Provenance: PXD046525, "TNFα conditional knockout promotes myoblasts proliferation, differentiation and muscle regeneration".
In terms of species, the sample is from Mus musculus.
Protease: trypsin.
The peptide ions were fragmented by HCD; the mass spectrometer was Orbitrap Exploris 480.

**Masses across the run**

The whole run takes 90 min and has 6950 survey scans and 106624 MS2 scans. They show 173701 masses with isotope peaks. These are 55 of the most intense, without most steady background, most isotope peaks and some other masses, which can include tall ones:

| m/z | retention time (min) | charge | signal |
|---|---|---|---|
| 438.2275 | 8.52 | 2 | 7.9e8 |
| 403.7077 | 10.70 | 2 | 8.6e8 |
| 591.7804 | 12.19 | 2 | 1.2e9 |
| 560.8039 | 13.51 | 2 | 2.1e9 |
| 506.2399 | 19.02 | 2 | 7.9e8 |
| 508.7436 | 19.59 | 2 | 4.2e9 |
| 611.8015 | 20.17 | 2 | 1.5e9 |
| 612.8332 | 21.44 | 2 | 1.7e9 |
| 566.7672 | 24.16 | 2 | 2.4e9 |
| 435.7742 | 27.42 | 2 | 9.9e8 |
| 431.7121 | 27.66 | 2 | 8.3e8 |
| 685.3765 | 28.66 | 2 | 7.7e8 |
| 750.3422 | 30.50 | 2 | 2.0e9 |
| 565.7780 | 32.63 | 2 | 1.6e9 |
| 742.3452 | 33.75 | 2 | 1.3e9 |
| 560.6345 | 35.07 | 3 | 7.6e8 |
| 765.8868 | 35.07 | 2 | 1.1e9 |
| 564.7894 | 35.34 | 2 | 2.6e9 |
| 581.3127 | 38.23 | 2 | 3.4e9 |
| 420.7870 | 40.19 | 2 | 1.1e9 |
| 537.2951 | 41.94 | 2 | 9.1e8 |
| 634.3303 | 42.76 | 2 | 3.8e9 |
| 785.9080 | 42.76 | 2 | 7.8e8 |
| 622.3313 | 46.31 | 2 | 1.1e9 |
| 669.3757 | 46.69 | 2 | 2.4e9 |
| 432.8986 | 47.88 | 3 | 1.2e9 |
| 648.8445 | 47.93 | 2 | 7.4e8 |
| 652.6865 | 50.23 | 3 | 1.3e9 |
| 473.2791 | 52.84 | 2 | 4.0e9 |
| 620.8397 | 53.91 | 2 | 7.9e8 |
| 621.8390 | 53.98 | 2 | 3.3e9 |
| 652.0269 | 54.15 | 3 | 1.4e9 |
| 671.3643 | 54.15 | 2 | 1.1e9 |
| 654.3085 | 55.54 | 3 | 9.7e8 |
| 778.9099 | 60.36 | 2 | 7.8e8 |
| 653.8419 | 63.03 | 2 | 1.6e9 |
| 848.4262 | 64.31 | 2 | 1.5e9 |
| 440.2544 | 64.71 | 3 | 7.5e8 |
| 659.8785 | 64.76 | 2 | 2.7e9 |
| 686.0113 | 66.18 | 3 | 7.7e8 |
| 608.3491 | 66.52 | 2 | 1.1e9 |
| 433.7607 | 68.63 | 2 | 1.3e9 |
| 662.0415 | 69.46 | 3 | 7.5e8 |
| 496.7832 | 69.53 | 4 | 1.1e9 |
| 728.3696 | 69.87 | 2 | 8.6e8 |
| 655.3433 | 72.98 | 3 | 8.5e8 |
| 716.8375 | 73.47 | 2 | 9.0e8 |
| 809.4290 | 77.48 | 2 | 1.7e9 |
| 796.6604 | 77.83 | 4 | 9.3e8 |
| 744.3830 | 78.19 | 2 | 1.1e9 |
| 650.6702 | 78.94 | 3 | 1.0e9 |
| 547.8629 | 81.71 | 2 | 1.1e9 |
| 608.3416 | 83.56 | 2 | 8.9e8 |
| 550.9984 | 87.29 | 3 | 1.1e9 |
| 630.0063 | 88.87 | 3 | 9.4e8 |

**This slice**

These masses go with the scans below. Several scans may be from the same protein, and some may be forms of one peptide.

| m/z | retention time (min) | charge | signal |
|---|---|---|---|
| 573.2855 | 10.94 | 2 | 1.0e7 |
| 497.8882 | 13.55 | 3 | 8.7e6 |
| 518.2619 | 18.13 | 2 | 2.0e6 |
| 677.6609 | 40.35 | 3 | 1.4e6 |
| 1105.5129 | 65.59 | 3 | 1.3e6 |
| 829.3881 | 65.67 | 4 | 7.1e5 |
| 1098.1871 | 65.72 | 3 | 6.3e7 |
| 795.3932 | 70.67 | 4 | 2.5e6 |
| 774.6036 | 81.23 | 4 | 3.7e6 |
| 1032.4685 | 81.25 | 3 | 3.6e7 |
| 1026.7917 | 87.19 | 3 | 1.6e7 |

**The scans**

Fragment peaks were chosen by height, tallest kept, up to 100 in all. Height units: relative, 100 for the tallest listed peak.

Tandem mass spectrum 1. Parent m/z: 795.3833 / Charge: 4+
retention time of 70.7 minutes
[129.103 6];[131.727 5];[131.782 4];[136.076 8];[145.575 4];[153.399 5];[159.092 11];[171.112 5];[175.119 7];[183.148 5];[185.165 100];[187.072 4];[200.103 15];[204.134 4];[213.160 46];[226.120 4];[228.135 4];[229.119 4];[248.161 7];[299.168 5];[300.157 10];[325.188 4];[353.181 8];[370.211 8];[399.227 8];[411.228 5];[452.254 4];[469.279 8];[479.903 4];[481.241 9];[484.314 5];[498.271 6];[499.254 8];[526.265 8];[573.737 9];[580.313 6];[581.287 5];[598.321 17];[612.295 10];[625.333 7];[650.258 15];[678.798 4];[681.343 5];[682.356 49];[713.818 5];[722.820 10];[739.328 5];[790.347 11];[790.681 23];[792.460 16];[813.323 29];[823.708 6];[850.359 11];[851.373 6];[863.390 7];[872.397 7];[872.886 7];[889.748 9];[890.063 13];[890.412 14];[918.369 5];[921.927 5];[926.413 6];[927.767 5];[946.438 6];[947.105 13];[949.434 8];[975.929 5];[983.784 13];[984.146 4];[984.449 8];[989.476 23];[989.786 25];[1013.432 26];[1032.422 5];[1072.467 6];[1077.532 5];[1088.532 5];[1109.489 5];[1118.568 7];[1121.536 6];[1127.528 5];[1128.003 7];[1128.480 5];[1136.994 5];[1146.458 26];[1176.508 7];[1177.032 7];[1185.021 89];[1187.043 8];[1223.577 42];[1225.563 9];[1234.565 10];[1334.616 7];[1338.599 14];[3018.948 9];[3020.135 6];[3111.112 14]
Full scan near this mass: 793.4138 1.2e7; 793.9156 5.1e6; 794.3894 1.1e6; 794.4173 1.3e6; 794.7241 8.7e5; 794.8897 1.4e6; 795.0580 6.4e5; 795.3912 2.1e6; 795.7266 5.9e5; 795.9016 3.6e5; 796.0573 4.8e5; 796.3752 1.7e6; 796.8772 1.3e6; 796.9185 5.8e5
Top candidate: LVEGLAQVPQGHCEEHLDPLSIYCEQDR
Posterior probability: 99%
Source protein: Tripartite motif-containing protein 72 (Trim72, Q1XH17)
Assigned peaks: immonium Y = 136.076 | y2 2+ = 145.575 | internal GL = 171.112 | y1 = 175.119 | a2 = 185.165 | internal EG = 187.072 | internal AQ = 200.103 | b2 = 213.160 | internal PQ = 226.120 | internal QV = 228.135 | internal VE = 229.119 | internal EGL = 300.157 | internal QVP = 325.188 | internal GLAQ = 370.211 | b4 = 399.227 | y10 2+ = 612.295 | y5 = 650.258 | y20 3+ = 790.347 | y20 3+ M+1 = 790.681 | b8-H2O = 792.460 | y6 = 813.323 | y23 3+ = 889.748 | y7 = 926.413 | y25 3+ = 946.438 | y8 = 1013.432 | y18 2+ = 1072.467 | y9-NH3 = 1109.489 | y20-NH3 2+ = 1176.508 | y20 2+ = 1185.021 | y10 = 1223.577 | y21-H2O 2+ = 1225.563 | y21 2+ = 1234.565 | y11 = 1338.599

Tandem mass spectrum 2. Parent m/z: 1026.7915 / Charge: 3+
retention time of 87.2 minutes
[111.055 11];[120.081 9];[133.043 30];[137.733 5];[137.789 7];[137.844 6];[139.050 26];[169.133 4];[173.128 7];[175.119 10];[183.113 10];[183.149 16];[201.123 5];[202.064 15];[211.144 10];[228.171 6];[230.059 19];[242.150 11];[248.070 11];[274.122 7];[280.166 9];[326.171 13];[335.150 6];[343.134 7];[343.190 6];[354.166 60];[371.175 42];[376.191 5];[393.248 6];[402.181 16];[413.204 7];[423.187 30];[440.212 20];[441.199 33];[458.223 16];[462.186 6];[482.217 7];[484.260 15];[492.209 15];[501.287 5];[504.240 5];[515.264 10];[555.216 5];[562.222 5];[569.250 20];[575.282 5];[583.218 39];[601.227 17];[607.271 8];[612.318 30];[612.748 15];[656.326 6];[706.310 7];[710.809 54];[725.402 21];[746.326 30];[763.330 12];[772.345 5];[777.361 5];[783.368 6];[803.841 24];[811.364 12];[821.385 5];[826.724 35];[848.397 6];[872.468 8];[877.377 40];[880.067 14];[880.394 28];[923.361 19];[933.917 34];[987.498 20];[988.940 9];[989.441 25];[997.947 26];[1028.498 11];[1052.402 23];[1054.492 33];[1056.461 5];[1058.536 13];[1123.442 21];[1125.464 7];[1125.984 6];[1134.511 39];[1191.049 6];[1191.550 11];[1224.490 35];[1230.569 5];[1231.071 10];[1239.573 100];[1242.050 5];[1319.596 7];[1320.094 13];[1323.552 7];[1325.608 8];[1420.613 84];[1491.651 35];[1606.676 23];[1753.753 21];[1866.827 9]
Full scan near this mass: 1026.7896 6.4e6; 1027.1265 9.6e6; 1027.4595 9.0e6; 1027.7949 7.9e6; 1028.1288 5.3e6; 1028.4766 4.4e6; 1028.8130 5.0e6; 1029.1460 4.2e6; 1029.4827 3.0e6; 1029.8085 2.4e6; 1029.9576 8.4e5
Top candidate: (-17.03)-QELSC(+57.02)PLC(+57.02)LQLFDAPVTAEC(+57.02)GHSFC(+57.02)R
Posterior probability: 99%
Source protein: Tripartite motif-containing protein 72 (Trim72, Q1XH17)
Assigned peaks: immonium F = 120.081 | immonium C(cam) = 133.043 | internal LS-CO = 173.128 | y1 = 175.119 | internal LS-H2O = 183.113 | internal PL-CO = 183.149 | internal LS = 201.123 | internal PL = 211.144 | internal SC(+57.02)-H2O = 230.059 | internal LQ = 242.150 | internal SC(+57.02) = 248.070 | internal LC(+57.02) = 274.122 | a3 = 326.171 | y2 = 335.150 | b3 = 354.166 | internal C(+57.02)PL = 371.175 | internal C(+57.02)LQ = 402.181 | a4 = 413.204 | b4-H2O = 423.187 | b4 = 441.199 | y7 2+ = 462.186 | y3 = 482.217 | internal PLC(+57.02)L = 484.260 | internal LC(+57.02)LQ = 515.264 | y9 2+ = 562.222 | y4 = 569.250 | b5-H2O = 583.218 | b5 = 601.227 | internal PLC(+57.02)LQ = 612.318 | y10 2+ = 612.748 | y5 = 706.310 | y12 2+ = 710.809 | internal PLC(+57.02)LQL = 725.402 | y13 2+ = 746.326 | y6 = 763.330 | a7 = 783.368 | y14 2+ = 803.841 | b7 = 811.364 | y15 2+ = 877.377 | y7 = 923.361 | y16 2+ = 933.917 | y17-H2O 2+ = 988.940 | y17-NH3 2+ = 989.441 | y17 2+ = 997.947 | y8 = 1052.402 | y18 2+ = 1054.492 | y9 = 1123.442 | y19-NH3 2+ = 1125.984 | y19 2+ = 1134.511 | y20 2+ = 1191.049 | y20 2+ M+1 = 1191.550 | y10 = 1224.490 | y21-H2O 2+ = 1230.569 | y21-NH3 2+ = 1231.071 | y21 2+ = 1239.573 | y22 2+ = 1319.596 | y22 2+ M+1 = 1320.094 | y11 = 1323.552 | b11 = 1325.608 | y12 = 1420.613 | y13 = 1491.651 | y14 = 1606.676 | y15 = 1753.753 | y16 = 1866.827

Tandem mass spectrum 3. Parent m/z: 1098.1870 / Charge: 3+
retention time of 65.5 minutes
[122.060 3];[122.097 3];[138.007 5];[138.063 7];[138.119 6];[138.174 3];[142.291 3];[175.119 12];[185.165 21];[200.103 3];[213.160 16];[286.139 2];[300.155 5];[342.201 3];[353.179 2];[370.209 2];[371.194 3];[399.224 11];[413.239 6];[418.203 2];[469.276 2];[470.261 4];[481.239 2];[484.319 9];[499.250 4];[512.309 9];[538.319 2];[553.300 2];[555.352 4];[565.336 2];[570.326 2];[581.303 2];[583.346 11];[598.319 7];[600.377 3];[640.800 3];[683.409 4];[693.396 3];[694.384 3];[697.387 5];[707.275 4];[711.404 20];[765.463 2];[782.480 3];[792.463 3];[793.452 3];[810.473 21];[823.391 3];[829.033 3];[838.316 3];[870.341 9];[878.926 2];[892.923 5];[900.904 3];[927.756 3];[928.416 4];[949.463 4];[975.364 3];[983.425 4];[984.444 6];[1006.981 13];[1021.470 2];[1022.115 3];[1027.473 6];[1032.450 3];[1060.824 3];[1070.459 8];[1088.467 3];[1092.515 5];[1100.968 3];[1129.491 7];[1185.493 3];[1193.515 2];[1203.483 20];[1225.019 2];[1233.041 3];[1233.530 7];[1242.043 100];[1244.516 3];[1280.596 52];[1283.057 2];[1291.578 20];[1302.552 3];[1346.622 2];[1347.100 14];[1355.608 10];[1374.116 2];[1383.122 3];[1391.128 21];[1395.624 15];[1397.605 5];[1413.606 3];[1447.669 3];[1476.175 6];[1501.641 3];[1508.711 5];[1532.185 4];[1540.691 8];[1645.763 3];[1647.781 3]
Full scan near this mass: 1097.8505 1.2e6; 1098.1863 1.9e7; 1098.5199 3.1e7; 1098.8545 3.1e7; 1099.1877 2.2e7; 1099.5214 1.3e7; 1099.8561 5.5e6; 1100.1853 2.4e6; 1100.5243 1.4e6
Relative to scan 1, the neutral mass is about 114.04 Da heavier. Recurring here: scan 1's b2, b4 and y1. Moved by the same mass, divided by the ion's charge: that scan's y18 2+ to 1129.491, y20 2+ to 1242.043, y21 2+ to 1291.578.
Top candidate: LVEGLAQVPQGHC(+57.02)EEHLDPLSIYC(+57.02)EQDR
Posterior probability: 99%
Source protein: Tripartite motif-containing protein 72 (Trim72, Q1XH17)
Assigned peaks: y1 = 175.119 | a2 = 185.165 | internal AQ = 200.103 | b2 = 213.160 | internal VEG = 286.139 | internal EGL = 300.155 | b3 = 342.201 | internal GLAQ = 370.209 | internal EGLA = 371.194 | b4 = 399.224 | y3 = 418.203 | b5 = 512.309 | a6 = 555.352 | b6-H2O = 565.336 | b6 = 583.346 | y10 2+ = 640.800 | a7 = 683.409 | b7-H2O = 693.396 | b7-NH3 = 694.384 | y5 = 707.275 | b7 = 711.404 | a8 = 782.480 | b8-H2O = 792.463 | b8-NH3 = 793.452 | b8 = 810.473 | y13 2+ = 823.391 | y6 = 870.341 | b16 2+ = 892.923 | b17 2+ = 949.463 | y7 = 983.425 | b18 2+ = 1006.981 | y26 3+ = 1027.473 | y16 2+ = 1032.450 | y8 = 1070.459 | prec-NH3 3+ = 1092.515 | y17 2+ = 1100.968 | y18 2+ = 1129.491 | y19 2+ = 1193.515 | y20-H2O 2+ = 1233.041 | y20-NH3 2+ = 1233.530 | y20 2+ = 1242.043 | y10 = 1280.596 | y21-NH3 2+ = 1283.057 | y21 2+ = 1291.578 | y22-NH3 2+ = 1347.100 | y22 2+ = 1355.608 | y23 2+ = 1391.128 | y11 = 1395.624 | y24 2+ = 1447.669 | y25 2+ = 1476.175 | y12 = 1508.711 | y26-NH3 2+ = 1532.185 | y26 2+ = 1540.691 | y13 = 1645.763 | b15 = 1647.781

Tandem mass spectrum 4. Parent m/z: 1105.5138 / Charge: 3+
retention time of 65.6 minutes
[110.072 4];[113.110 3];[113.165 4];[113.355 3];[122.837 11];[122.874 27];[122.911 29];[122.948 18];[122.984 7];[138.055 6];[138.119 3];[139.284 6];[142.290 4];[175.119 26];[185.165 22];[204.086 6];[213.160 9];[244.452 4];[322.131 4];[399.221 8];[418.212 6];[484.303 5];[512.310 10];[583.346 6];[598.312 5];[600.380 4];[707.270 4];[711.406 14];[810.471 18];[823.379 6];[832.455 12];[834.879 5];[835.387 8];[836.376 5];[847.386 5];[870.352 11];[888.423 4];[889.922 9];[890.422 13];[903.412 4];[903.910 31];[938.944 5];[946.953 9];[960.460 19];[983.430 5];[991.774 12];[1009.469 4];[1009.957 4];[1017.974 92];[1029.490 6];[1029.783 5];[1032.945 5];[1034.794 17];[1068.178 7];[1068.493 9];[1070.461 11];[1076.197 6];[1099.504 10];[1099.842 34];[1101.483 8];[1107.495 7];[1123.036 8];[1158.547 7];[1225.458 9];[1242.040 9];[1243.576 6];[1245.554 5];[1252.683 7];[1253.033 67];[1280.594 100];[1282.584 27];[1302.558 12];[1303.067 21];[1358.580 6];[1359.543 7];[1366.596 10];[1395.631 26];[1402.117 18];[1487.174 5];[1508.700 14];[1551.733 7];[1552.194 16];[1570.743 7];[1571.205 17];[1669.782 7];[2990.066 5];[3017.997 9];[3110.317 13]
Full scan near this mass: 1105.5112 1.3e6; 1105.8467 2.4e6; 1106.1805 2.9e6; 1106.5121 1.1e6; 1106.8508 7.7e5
Relative to scan 3, this peptide measures about 21.98 Da heavier. Recurring here: scan 3's y5, y6, y7, y8, y10, y11, y12 and y13 2+. Moved by the same mass, divided by the ion's charge: scan 3's b15 to 1669.782, b16 2+ to 903.910, b17 2+ to 960.460, b18 2+ to 1017.974, y20 2+ to 1253.033.
Top candidate: LVEGLAQVPQGHC(+57.02)EEHLDPLSIYC(+57.02)EQDR and a sodium ion in place of a proton (+21.982 Da), position not fixed by the fragments
Posterior probability: 90%
Source protein: Tripartite motif-containing protein 72 (Trim72, Q1XH17)
Assigned peaks: immonium H = 110.072 | y1 = 175.119 | a2 = 185.165 | b2 = 213.160 | b4 = 399.221 | y3 = 418.212 | b5 = 512.310 | b6 = 583.346 | y5 = 707.270 | b7 = 711.406 | b8 = 810.471 | y13 2+ = 823.379 | b15 2+ = 835.387 | y6 = 870.352 | b16 2+ = 903.910 | b17 2+ = 960.460 | y7 = 983.430 | b18-NH3 2+ = 1009.469 | b18 2+ = 1017.974 | y26 3+ = 1034.794 | y8 = 1070.461 | prec-H2O 3+ = 1099.504 | prec-NH3 3+ = 1099.842 | b20 2+ = 1123.036 | y20 2+ = 1253.033 | y10 = 1280.594 | y21 2+ = 1302.558 | y21 2+ M+1 = 1303.067 | y22 2+ = 1366.596 | y11 = 1395.631 | y23 2+ = 1402.117 | y25 2+ = 1487.174 | y12 = 1508.700 | b15 = 1669.782

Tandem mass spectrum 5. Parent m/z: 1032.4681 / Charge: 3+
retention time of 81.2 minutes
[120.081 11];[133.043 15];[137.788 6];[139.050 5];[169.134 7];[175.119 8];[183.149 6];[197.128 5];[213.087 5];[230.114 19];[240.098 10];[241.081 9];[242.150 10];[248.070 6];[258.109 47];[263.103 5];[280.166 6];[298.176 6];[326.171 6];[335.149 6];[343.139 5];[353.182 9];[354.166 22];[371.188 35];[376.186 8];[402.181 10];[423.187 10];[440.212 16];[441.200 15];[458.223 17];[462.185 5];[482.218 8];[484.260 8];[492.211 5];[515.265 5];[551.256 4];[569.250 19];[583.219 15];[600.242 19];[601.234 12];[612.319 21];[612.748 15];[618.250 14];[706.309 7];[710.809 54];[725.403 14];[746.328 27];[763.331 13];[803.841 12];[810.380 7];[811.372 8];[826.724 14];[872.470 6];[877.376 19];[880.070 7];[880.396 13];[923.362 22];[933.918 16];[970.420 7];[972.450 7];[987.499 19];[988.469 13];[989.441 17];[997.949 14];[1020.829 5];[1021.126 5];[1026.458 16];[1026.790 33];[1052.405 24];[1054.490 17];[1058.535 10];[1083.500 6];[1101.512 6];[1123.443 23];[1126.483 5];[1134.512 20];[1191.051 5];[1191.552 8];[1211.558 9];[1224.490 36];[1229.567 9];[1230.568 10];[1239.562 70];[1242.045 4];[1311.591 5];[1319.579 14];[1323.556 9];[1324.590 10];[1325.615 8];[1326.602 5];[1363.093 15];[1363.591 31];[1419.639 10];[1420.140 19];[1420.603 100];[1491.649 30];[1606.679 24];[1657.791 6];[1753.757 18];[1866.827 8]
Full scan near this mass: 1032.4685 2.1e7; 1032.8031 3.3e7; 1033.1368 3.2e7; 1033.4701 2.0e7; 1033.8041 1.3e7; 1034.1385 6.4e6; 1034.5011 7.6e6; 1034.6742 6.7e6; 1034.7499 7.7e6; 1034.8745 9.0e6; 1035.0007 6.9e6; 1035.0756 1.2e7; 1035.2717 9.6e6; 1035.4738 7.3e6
Against scan 2, the neutral mass is about 17.03 Da heavier. Shared peaks include that scan's y16, y16 2+, y17 2+, y18 2+, y19 2+, y20 2+, y21 2+ and y22 2+. Moved by the same mass: scan 2's b4 to 458.223, b5 to 618.250.
Top candidate: QELSC(+57.02)PLC(+57.02)LQLFDAPVTAEC(+57.02)GHSFC(+57.02)R
Posterior probability: 99%
Source protein: Tripartite motif-containing protein 72 (Trim72, Q1XH17)
Assigned peaks: immonium F = 120.081 | immonium C(cam) = 133.043 | internal PV-CO = 169.134 | y1 = 175.119 | internal PV = 197.128 | a2 = 230.114 | b2-H2O = 240.098 | b2-NH3 = 241.081 | internal LQ = 242.150 | internal SC(+57.02) = 248.070 | b2 = 258.109 | internal FD = 263.103 | internal PVT-H2O = 280.166 | internal PVT = 298.176 | y2 = 335.149 | b3-H2O = 353.182 | b3-NH3 = 354.166 | internal LFD = 376.186 | internal C(+57.02)LQ = 402.181 | b4-H2O = 440.212 | b4-NH3 = 441.200 | b4 = 458.223 | y7 2+ = 462.185 | y3 = 482.218 | internal PLC(+57.02)L = 484.260 | internal LC(+57.02)LQ = 515.265 | y4 = 569.250 | b5-H2O = 600.242 | b5-NH3 = 601.234 | internal PLC(+57.02)LQ = 612.319 | y10 2+ = 612.748 | b5 = 618.250 | y5 = 706.309 | y12 2+ = 710.809 | internal PLC(+57.02)LQL = 725.403 | y13 2+ = 746.328 | y6 = 763.331 | y14 2+ = 803.841 | b7-H2O = 810.380 | b7-NH3 = 811.372 | y15 2+ = 877.376 | y7 = 923.362 | y16 2+ = 933.918 | b8-H2O = 970.420 | y17-NH3 2+ = 989.441 | y17 2+ = 997.949 | prec-H2O 3+ = 1026.458 | prec-NH3 3+ = 1026.790 | y8 = 1052.405 | y18 2+ = 1054.490 | b9-H2O = 1083.500 | b9 = 1101.512 | y9 = 1123.443 | y19 2+ = 1134.512 | y20 2+ = 1191.051 | y20 2+ M+1 = 1191.552 | b10-H2O = 1211.558 | y10 = 1224.490 | b10 = 1229.567 | y21-H2O 2+ = 1230.568 | y21 2+ = 1239.562 | y22 2+ = 1319.579 | y11 = 1323.556 | b11-NH3 = 1325.615 | y23 2+ = 1363.093 | y23 2+ M+1 = 1363.591 | y24 2+ = 1419.639 | y24 2+ M+1 = 1420.140 | y12 = 1420.603 | y13 = 1491.649 | y14 = 1606.679 | y15 = 1753.757 | y16 = 1866.827

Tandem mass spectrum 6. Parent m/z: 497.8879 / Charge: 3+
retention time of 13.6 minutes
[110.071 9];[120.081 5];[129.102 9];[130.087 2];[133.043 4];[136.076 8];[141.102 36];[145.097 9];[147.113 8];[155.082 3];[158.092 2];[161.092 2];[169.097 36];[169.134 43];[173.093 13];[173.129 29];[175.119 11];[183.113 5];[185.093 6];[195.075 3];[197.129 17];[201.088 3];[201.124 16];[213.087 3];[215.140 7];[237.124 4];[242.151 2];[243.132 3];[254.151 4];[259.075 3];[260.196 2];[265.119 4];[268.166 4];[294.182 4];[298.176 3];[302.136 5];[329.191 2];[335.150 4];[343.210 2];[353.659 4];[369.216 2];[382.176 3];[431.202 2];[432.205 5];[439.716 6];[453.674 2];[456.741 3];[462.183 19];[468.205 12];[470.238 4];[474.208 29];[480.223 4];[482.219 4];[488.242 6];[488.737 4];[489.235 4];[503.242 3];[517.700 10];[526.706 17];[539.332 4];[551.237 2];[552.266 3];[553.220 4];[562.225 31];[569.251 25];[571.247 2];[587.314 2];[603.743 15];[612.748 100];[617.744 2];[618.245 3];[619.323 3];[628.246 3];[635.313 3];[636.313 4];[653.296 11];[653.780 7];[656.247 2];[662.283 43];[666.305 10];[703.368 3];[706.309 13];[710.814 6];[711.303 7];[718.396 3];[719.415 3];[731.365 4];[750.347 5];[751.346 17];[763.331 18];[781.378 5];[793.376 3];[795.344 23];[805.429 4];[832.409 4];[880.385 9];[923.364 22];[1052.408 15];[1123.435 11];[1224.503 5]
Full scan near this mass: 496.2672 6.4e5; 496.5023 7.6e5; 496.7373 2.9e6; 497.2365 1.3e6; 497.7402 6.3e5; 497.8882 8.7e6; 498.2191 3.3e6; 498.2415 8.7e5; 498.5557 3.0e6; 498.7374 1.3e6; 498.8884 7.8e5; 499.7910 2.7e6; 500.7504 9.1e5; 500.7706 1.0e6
Relative to scan 5, the neutral mass is about 1603.74 Da lighter. The peaks in common include scan 5's y5, y6, y7, y7 2+, y8, y9, y10 2+ and y12 2+.
Top candidate: APVTAEC(+57.02)GHSFC(+57.02)R
Posterior probability: 99%
Source protein: Tripartite motif-containing protein 72 (Trim72, Q1XH17)
Assigned peaks: immonium H = 110.071 | immonium F = 120.081 | immonium C(cam) = 133.043 | a2 = 141.102 | internal TA-CO = 145.097 | internal TA-H2O = 155.082 | y1-NH3 = 158.092 | b2 = 169.097 | internal PV-CO = 169.134 | internal TA = 173.093 | internal VT-CO = 173.129 | y1 = 175.119 | internal VT-H2O = 183.113 | internal PV = 197.129 | internal AE = 201.088 | internal VT = 201.124 | b3 = 268.166 | internal PVT = 298.176 | internal TAE = 302.136 | y2 = 335.150 | y5 2+ = 353.659 | b4 = 369.216 | y7-NH3 2+ = 453.674 | y7 2+ = 462.183 | y12 3+ = 474.208 | y3 = 482.219 | y8-H2O 2+ = 517.700 | y8 2+ = 526.706 | y4-H2O = 551.237 | y9-H2O 2+ = 553.220 | y9 2+ = 562.225 | y4 = 569.251 | y10-H2O 2+ = 603.743 | y10 2+ = 612.748 | y11 2+ = 662.283 | y5 = 706.309 | y12 2+ = 710.814 | y6 = 763.331 | y7 = 923.364 | y8 = 1052.408 | y9 = 1123.435

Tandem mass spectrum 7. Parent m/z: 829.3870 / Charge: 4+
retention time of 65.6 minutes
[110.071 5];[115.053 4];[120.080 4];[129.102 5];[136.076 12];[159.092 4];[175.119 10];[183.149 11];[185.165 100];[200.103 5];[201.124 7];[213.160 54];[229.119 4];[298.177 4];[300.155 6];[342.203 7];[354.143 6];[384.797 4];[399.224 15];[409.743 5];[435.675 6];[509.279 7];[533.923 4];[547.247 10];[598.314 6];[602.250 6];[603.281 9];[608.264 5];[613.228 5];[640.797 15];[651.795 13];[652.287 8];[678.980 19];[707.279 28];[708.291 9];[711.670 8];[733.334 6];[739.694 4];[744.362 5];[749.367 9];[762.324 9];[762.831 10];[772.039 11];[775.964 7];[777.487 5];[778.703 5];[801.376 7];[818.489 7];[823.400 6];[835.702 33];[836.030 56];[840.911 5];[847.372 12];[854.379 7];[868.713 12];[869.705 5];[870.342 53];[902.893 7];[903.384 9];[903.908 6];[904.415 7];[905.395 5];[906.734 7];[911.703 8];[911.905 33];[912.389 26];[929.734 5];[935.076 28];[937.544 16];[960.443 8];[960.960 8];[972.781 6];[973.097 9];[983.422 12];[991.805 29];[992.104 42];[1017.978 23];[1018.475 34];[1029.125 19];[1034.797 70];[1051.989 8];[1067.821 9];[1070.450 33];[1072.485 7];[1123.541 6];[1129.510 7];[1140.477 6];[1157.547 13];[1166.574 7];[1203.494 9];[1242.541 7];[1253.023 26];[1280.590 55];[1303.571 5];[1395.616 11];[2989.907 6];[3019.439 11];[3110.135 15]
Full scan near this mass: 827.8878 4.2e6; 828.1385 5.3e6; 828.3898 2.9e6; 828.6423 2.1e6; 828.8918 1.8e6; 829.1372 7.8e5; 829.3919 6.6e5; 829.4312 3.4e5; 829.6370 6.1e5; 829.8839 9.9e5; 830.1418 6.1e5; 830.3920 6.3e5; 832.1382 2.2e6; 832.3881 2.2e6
The same neutral mass as scan 4, at another charge and at about the same time. Recurring here: scan 4's y5, y6, y7, y8, y10, y11, y20 2+ and y26 3+.
Top candidate: LVEGLAQVPQGHC(+57.02)EEHLDPLSIYC(+57.02)EQDR plus a sodium ion in place of a proton (+21.982 Da), site not determined
Posterior probability: 90%
Source protein: Tripartite motif-containing protein 72 (Trim72, Q1XH17)
Assigned peaks: immonium H = 110.071 | immonium Y = 136.076 | y1 = 175.119 | a2 = 185.165 | internal AQ = 200.103 | internal LS = 201.124 | b2 = 213.160 | internal VE = 229.119 | internal PLS = 298.177 | internal EGL = 300.155 | b3 = 342.203 | y5 2+ = 354.143 | b4 = 399.224 | y6 2+ = 435.675 | y4 = 547.247 | y10 2+ = 640.797 | b18 3+ = 678.980 | y5 = 707.279 | y13 2+ = 823.400 | y20 3+ = 835.702 | y20 3+ M+1 = 836.030 | y21 3+ = 868.713 | y6 = 870.342 | b16 2+ = 903.908 | b16 2+ M+1 = 904.415 | y23 3+ = 935.076 | b17 2+ = 960.443 | y24 3+ = 972.781 | y7 = 983.422 | b18 2+ = 1017.978 | b18 2+ M+1 = 1018.475 | y26 3+ = 1034.797 | y27 3+ = 1067.821 | y8 = 1070.450 | y18 2+ = 1140.477 | b21-H2O 2+ = 1157.547 | b21 2+ = 1166.574 | y20 2+ = 1253.023 | y10 = 1280.590 | y11 = 1395.616

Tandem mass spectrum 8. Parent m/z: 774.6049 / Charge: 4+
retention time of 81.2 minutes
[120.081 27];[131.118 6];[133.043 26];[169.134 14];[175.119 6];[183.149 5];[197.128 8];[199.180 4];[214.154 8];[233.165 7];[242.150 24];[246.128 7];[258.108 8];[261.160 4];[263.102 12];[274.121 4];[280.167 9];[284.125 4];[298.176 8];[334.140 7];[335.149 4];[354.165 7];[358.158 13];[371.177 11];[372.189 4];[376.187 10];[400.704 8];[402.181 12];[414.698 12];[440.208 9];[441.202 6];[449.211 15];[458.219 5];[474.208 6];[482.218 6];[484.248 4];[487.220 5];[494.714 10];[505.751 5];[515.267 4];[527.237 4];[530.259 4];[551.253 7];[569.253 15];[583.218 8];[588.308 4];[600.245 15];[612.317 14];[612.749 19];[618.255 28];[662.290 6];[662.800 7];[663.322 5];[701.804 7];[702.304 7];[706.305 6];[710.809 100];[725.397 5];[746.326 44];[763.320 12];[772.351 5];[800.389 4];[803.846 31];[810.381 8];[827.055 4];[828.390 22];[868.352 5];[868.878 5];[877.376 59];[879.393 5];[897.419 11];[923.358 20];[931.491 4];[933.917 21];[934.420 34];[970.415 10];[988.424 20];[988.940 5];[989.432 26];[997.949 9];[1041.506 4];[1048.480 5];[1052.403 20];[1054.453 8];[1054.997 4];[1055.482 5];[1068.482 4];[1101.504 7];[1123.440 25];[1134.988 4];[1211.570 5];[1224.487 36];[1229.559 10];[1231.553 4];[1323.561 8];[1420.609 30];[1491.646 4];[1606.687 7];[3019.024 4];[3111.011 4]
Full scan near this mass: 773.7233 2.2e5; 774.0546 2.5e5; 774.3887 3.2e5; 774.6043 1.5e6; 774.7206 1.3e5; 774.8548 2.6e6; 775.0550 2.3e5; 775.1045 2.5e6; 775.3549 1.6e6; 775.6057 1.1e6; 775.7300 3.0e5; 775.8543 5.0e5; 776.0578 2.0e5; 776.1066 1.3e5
Same neutral mass as scan 5, at another charge and at about the same time. Recurring here: that scan's y12 2+, y13, y13 2+, y14, y14 2+, y15 2+, y16 2+ and y17 2+.
Top candidate: QELSC(+57.02)PLC(+57.02)LQLFDAPVTAEC(+57.02)GHSFC(+57.02)R
Posterior probability: 99%
Source protein: Tripartite motif-containing protein 72 (Trim72, Q1XH17)
Assigned peaks: immonium F = 120.081 | immonium C(cam) = 133.043 | internal PV-CO = 169.134 | y1 = 175.119 | internal PV = 197.128 | internal LQ-CO = 214.154 | internal LF-CO = 233.165 | internal LQ = 242.150 | internal LC(+57.02)-CO = 246.128 | b2 = 258.108 | internal LF = 261.160 | internal FD = 263.102 | internal LC(+57.02) = 274.121 | internal PVT-H2O = 280.167 | internal DAP = 284.125 | internal PVT = 298.176 | internal FDA = 334.140 | y2 = 335.149 | b3-NH3 = 354.165 | internal C(+57.02)PL = 371.177 | internal LFD = 376.187 | internal C(+57.02)LQ = 402.181 | b4-NH3 = 441.202 | b4 = 458.219 | y12 3+ = 474.208 | y3 = 482.218 | internal LC(+57.02)LQ = 515.267 | y4 = 569.253 | b5-H2O = 600.245 | internal PLC(+57.02)LQ = 612.317 | y10 2+ = 612.749 | b5 = 618.255 | y11 2+ = 662.290 | y12-H2O 2+ = 701.804 | y12-H2O 2+ M+1 = 702.304 | y5 = 706.305 | y12 2+ = 710.809 | internal PLC(+57.02)LQL = 725.397 | y13 2+ = 746.326 | y14 2+ = 803.846 | b7-H2O = 810.381 | b7 = 828.390 | y15 2+ = 877.376 | y7 = 923.358 | y16 2+ = 933.917 | y16 2+ M+1 = 934.420 | b8-H2O = 970.415 | b8 = 988.424 | y17-H2O 2+ = 988.940 | y17-NH3 2+ = 989.432 | y17 2+ = 997.949 | y8 = 1052.403 | b9 = 1101.504 | y9 = 1123.440 | y10 = 1224.487 | b10 = 1229.559 | y11 = 1323.561 | y12 = 1420.609 | y13 = 1491.646 | y14 = 1606.687

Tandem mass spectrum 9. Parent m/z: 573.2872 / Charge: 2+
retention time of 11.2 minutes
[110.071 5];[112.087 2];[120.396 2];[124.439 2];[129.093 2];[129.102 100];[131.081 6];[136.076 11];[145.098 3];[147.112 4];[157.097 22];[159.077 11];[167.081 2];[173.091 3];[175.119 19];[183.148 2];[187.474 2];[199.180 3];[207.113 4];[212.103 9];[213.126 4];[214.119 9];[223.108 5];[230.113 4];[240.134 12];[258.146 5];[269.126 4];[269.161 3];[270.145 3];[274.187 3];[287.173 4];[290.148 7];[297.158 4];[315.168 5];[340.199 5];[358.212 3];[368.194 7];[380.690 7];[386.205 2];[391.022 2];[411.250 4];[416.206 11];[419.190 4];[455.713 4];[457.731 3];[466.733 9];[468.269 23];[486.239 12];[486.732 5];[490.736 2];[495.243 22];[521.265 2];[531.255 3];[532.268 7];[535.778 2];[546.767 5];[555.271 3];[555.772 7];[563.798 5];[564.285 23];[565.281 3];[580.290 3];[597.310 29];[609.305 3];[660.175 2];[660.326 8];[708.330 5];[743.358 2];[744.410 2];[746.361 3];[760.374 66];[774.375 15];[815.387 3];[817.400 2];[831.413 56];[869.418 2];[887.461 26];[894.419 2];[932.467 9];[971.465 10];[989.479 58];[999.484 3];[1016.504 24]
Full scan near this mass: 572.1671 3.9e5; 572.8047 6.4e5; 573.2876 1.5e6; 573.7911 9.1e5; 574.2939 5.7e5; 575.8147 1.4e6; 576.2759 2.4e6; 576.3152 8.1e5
Top candidate: GVGTAYEGHVR
Posterior probability: 99%
Source protein: Serine/threonine-protein kinase MRCK alpha (Cdc42bpa, Q3UU96)
Assigned peaks: immonium H = 110.071 | immonium R-NH3 = 112.087 | a2 = 129.102 | internal GT-CO = 131.081 | immonium Y = 136.076 | internal TA-CO = 145.098 | b2 = 157.097 | internal GT = 159.077 | internal TA = 173.091 | y1 = 175.119 | internal GTA-H2O = 212.103 | b3 = 214.119 | internal GTA = 230.113 | internal VGT-H2O = 240.134 | internal VGT = 258.146 | y2 = 274.187 | a4 = 287.173 | b4-H2O = 297.158 | b4 = 315.168 | a5 = 358.212 | b5-H2O = 368.194 | y6 2+ = 380.690 | b5 = 386.205 | y3 = 411.250 | y7 2+ = 416.206 | y8-H2O 2+ = 457.731 | y8 2+ = 466.733 | y4 = 468.269 | b10 2+ = 486.239 | y9-NH3 2+ = 486.732 | y9 2+ = 495.243 | b6-H2O = 531.255 | y10-H2O 2+ = 535.778 | prec-H2O 2+ = 564.285 | y5-NH3 = 580.290 | y5 = 597.310 | y6-NH3 = 743.358 | y6 = 760.374 | y7 = 831.413 | y8 = 932.467 | b10 = 971.465 | y9 = 989.479

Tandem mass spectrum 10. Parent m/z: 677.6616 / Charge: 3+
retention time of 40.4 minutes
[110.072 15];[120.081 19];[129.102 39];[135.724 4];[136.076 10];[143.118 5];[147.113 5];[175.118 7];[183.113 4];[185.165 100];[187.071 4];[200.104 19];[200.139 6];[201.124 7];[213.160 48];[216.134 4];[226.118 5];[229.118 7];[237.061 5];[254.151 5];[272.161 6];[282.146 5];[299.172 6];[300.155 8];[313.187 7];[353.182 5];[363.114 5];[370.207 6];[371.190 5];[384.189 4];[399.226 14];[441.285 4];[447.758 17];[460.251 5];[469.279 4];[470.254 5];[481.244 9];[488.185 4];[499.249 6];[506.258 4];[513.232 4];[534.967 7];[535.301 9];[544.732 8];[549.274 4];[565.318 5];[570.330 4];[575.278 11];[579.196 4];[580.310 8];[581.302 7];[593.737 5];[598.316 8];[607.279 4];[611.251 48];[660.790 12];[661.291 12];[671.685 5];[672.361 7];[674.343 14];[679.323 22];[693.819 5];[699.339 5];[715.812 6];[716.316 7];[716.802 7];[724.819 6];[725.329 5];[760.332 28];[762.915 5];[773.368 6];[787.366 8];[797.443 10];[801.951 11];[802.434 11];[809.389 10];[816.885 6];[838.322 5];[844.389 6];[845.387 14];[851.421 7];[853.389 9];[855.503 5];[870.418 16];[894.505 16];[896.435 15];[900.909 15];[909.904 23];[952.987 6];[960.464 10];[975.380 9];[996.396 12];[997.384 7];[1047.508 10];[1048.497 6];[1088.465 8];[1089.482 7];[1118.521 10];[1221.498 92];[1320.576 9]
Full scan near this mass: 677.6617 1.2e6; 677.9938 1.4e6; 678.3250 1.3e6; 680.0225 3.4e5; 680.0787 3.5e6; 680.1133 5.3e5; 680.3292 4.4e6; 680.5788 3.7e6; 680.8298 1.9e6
Against scan 1, this peptide measures about 1147.54 Da lighter. The peaks in common include that scan's b2 and b4. Shifted by that mass, divided by the ion's charge: that scan's y20 2+ to 611.251 (y10 2+ here), y21 2+ to 660.790 (y11 2+ here).
Top candidate: LVEGLAQVPQGHC(+57.02)EEHLD
Posterior probability: 99%
Source protein: Tripartite motif-containing protein 72 (Trim72, Q1XH17)
Assigned peaks: immonium H = 110.072 | a2 = 185.165 | internal EG = 187.071 | internal AQ = 200.104 | b2 = 213.160 | internal PQ = 226.118 | y2-H2O = 229.118 | internal EGL-H2O = 282.146 | internal AQV = 299.172 | internal EGL = 300.155 | internal LAQ = 313.187 | internal GLAQ = 370.207 | y3 = 384.189 | b4 = 399.226 | y4 = 513.232 | y10 2+ = 611.251 | y11 2+ = 660.790 | y11 2+ M+1 = 661.291 | y12-H2O 2+ = 715.812 | y12-NH3 2+ = 716.316 | y12 2+ = 724.819 | y13 2+ = 760.332 | y14 2+ = 816.885 | y15 2+ = 845.387 | y16-H2O 2+ = 900.909 | y16 2+ = 909.904 | y8 = 996.396 | y10 = 1221.498 | y11 = 1320.576

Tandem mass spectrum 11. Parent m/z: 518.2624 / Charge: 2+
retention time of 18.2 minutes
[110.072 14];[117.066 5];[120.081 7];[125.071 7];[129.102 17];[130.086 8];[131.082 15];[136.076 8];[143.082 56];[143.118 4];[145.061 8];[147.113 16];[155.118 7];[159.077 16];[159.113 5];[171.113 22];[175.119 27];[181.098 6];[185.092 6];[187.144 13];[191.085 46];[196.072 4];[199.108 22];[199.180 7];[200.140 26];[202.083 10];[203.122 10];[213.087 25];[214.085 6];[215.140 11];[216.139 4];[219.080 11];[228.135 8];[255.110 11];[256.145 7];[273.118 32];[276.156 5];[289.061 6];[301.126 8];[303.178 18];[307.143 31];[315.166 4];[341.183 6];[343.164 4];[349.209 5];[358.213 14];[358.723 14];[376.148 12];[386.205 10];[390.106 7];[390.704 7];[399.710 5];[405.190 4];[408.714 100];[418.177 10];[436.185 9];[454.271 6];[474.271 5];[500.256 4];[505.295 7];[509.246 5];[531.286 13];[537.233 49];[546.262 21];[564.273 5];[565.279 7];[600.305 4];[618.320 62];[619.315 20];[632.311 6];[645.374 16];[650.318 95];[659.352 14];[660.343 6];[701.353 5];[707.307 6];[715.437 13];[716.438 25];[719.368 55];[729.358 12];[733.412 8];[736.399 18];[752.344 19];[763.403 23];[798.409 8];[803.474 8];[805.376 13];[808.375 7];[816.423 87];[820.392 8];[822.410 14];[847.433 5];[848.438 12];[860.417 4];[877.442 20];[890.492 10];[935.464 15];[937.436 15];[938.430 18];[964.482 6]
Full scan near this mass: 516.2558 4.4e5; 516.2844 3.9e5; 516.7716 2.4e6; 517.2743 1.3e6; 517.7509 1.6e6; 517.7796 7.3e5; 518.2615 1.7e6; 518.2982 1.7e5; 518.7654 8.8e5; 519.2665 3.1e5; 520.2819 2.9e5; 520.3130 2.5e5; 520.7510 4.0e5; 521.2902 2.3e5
Top candidate: ASNILTEC(+57.02)K
Posterior probability: 99%
Source protein: Serine/threonine-protein kinase MRCK alpha (Cdc42bpa, Q3UU96)
Assigned peaks: y1-H2O = 129.102 | y1-NH3 = 130.086 | a2 = 131.082 | y1 = 147.113 | b2 = 159.077 | b3-H2O = 255.110 | b3 = 273.118 | y2 = 307.143 | internal SNI = 315.166 | b4 = 386.205 | y3-H2O = 418.177 | y3 = 436.185 | y4 = 537.233 | y5-H2O = 632.311 | y5 = 650.318 | y6 = 763.403 | y7-NH3 = 860.417 | y7 = 877.442 | y8 = 964.482
Likely interfering peptide: PDYLGADQR (2+, m/z 517.75): y1 = 175.119 | b2 = 213.087 | y2 = 303.178 | b3 = 376.148 | y5 = 546.262 | y7 = 822.410 | y8 = 937.436

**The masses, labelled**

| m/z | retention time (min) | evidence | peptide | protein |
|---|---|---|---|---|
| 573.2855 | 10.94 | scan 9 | GVGTAYEGHVR | Cdc42bpa |
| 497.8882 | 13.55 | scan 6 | APVTAEC(+57.02)GHSFC(+57.02)R | Trim72 |
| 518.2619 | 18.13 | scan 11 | ASNILTEC(+57.02)K | Cdc42bpa |
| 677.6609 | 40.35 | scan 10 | LVEGLAQVPQGHC(+57.02)EEHLD | Trim72 |
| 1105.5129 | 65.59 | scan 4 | LVEGLAQVPQGHC(+57.02)EEHLDPLSIYC(+57.02)EQDR + a sodium ion in place of a proton (+21.982 Da) (site open) | Trim72 |
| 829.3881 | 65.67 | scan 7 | LVEGLAQVPQGHC(+57.02)EEHLDPLSIYC(+57.02)EQDR with a sodium ion in place of a proton (+21.982 Da); the site is not settled | Trim72 |
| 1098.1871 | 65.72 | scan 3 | LVEGLAQVPQGHC(+57.02)EEHLDPLSIYC(+57.02)EQDR | Trim72 |
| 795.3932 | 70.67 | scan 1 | LVEGLAQVPQGHCEEHLDPLSIYCEQDR | Trim72 |
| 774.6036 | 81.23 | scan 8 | QELSC(+57.02)PLC(+57.02)LQLFDAPVTAEC(+57.02)GHSFC(+57.02)R | Trim72 |
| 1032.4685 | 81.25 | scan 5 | QELSC(+57.02)PLC(+57.02)LQLFDAPVTAEC(+57.02)GHSFC(+57.02)R | Trim72 |
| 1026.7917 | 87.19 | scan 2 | (-17.03)-QELSC(+57.02)PLC(+57.02)LQLFDAPVTAEC(+57.02)GHSFC(+57.02)R | Trim72 |

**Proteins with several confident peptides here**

- Scans 1, 2, 3, 4, 5, 6, 7, 8 and 10: 4 peptides of Tripartite motif-containing protein 72 (Trim72, Q1XH17). These scans cover residues 10-35 and 74-101 of its 477 residues.
- Scans 9 and 11: 2 peptides of Serine/threonine-protein kinase MRCK alpha (Cdc42bpa, Q3UU96). These scans cover residues 905-913 and 1067-1077 of its 1719 residues.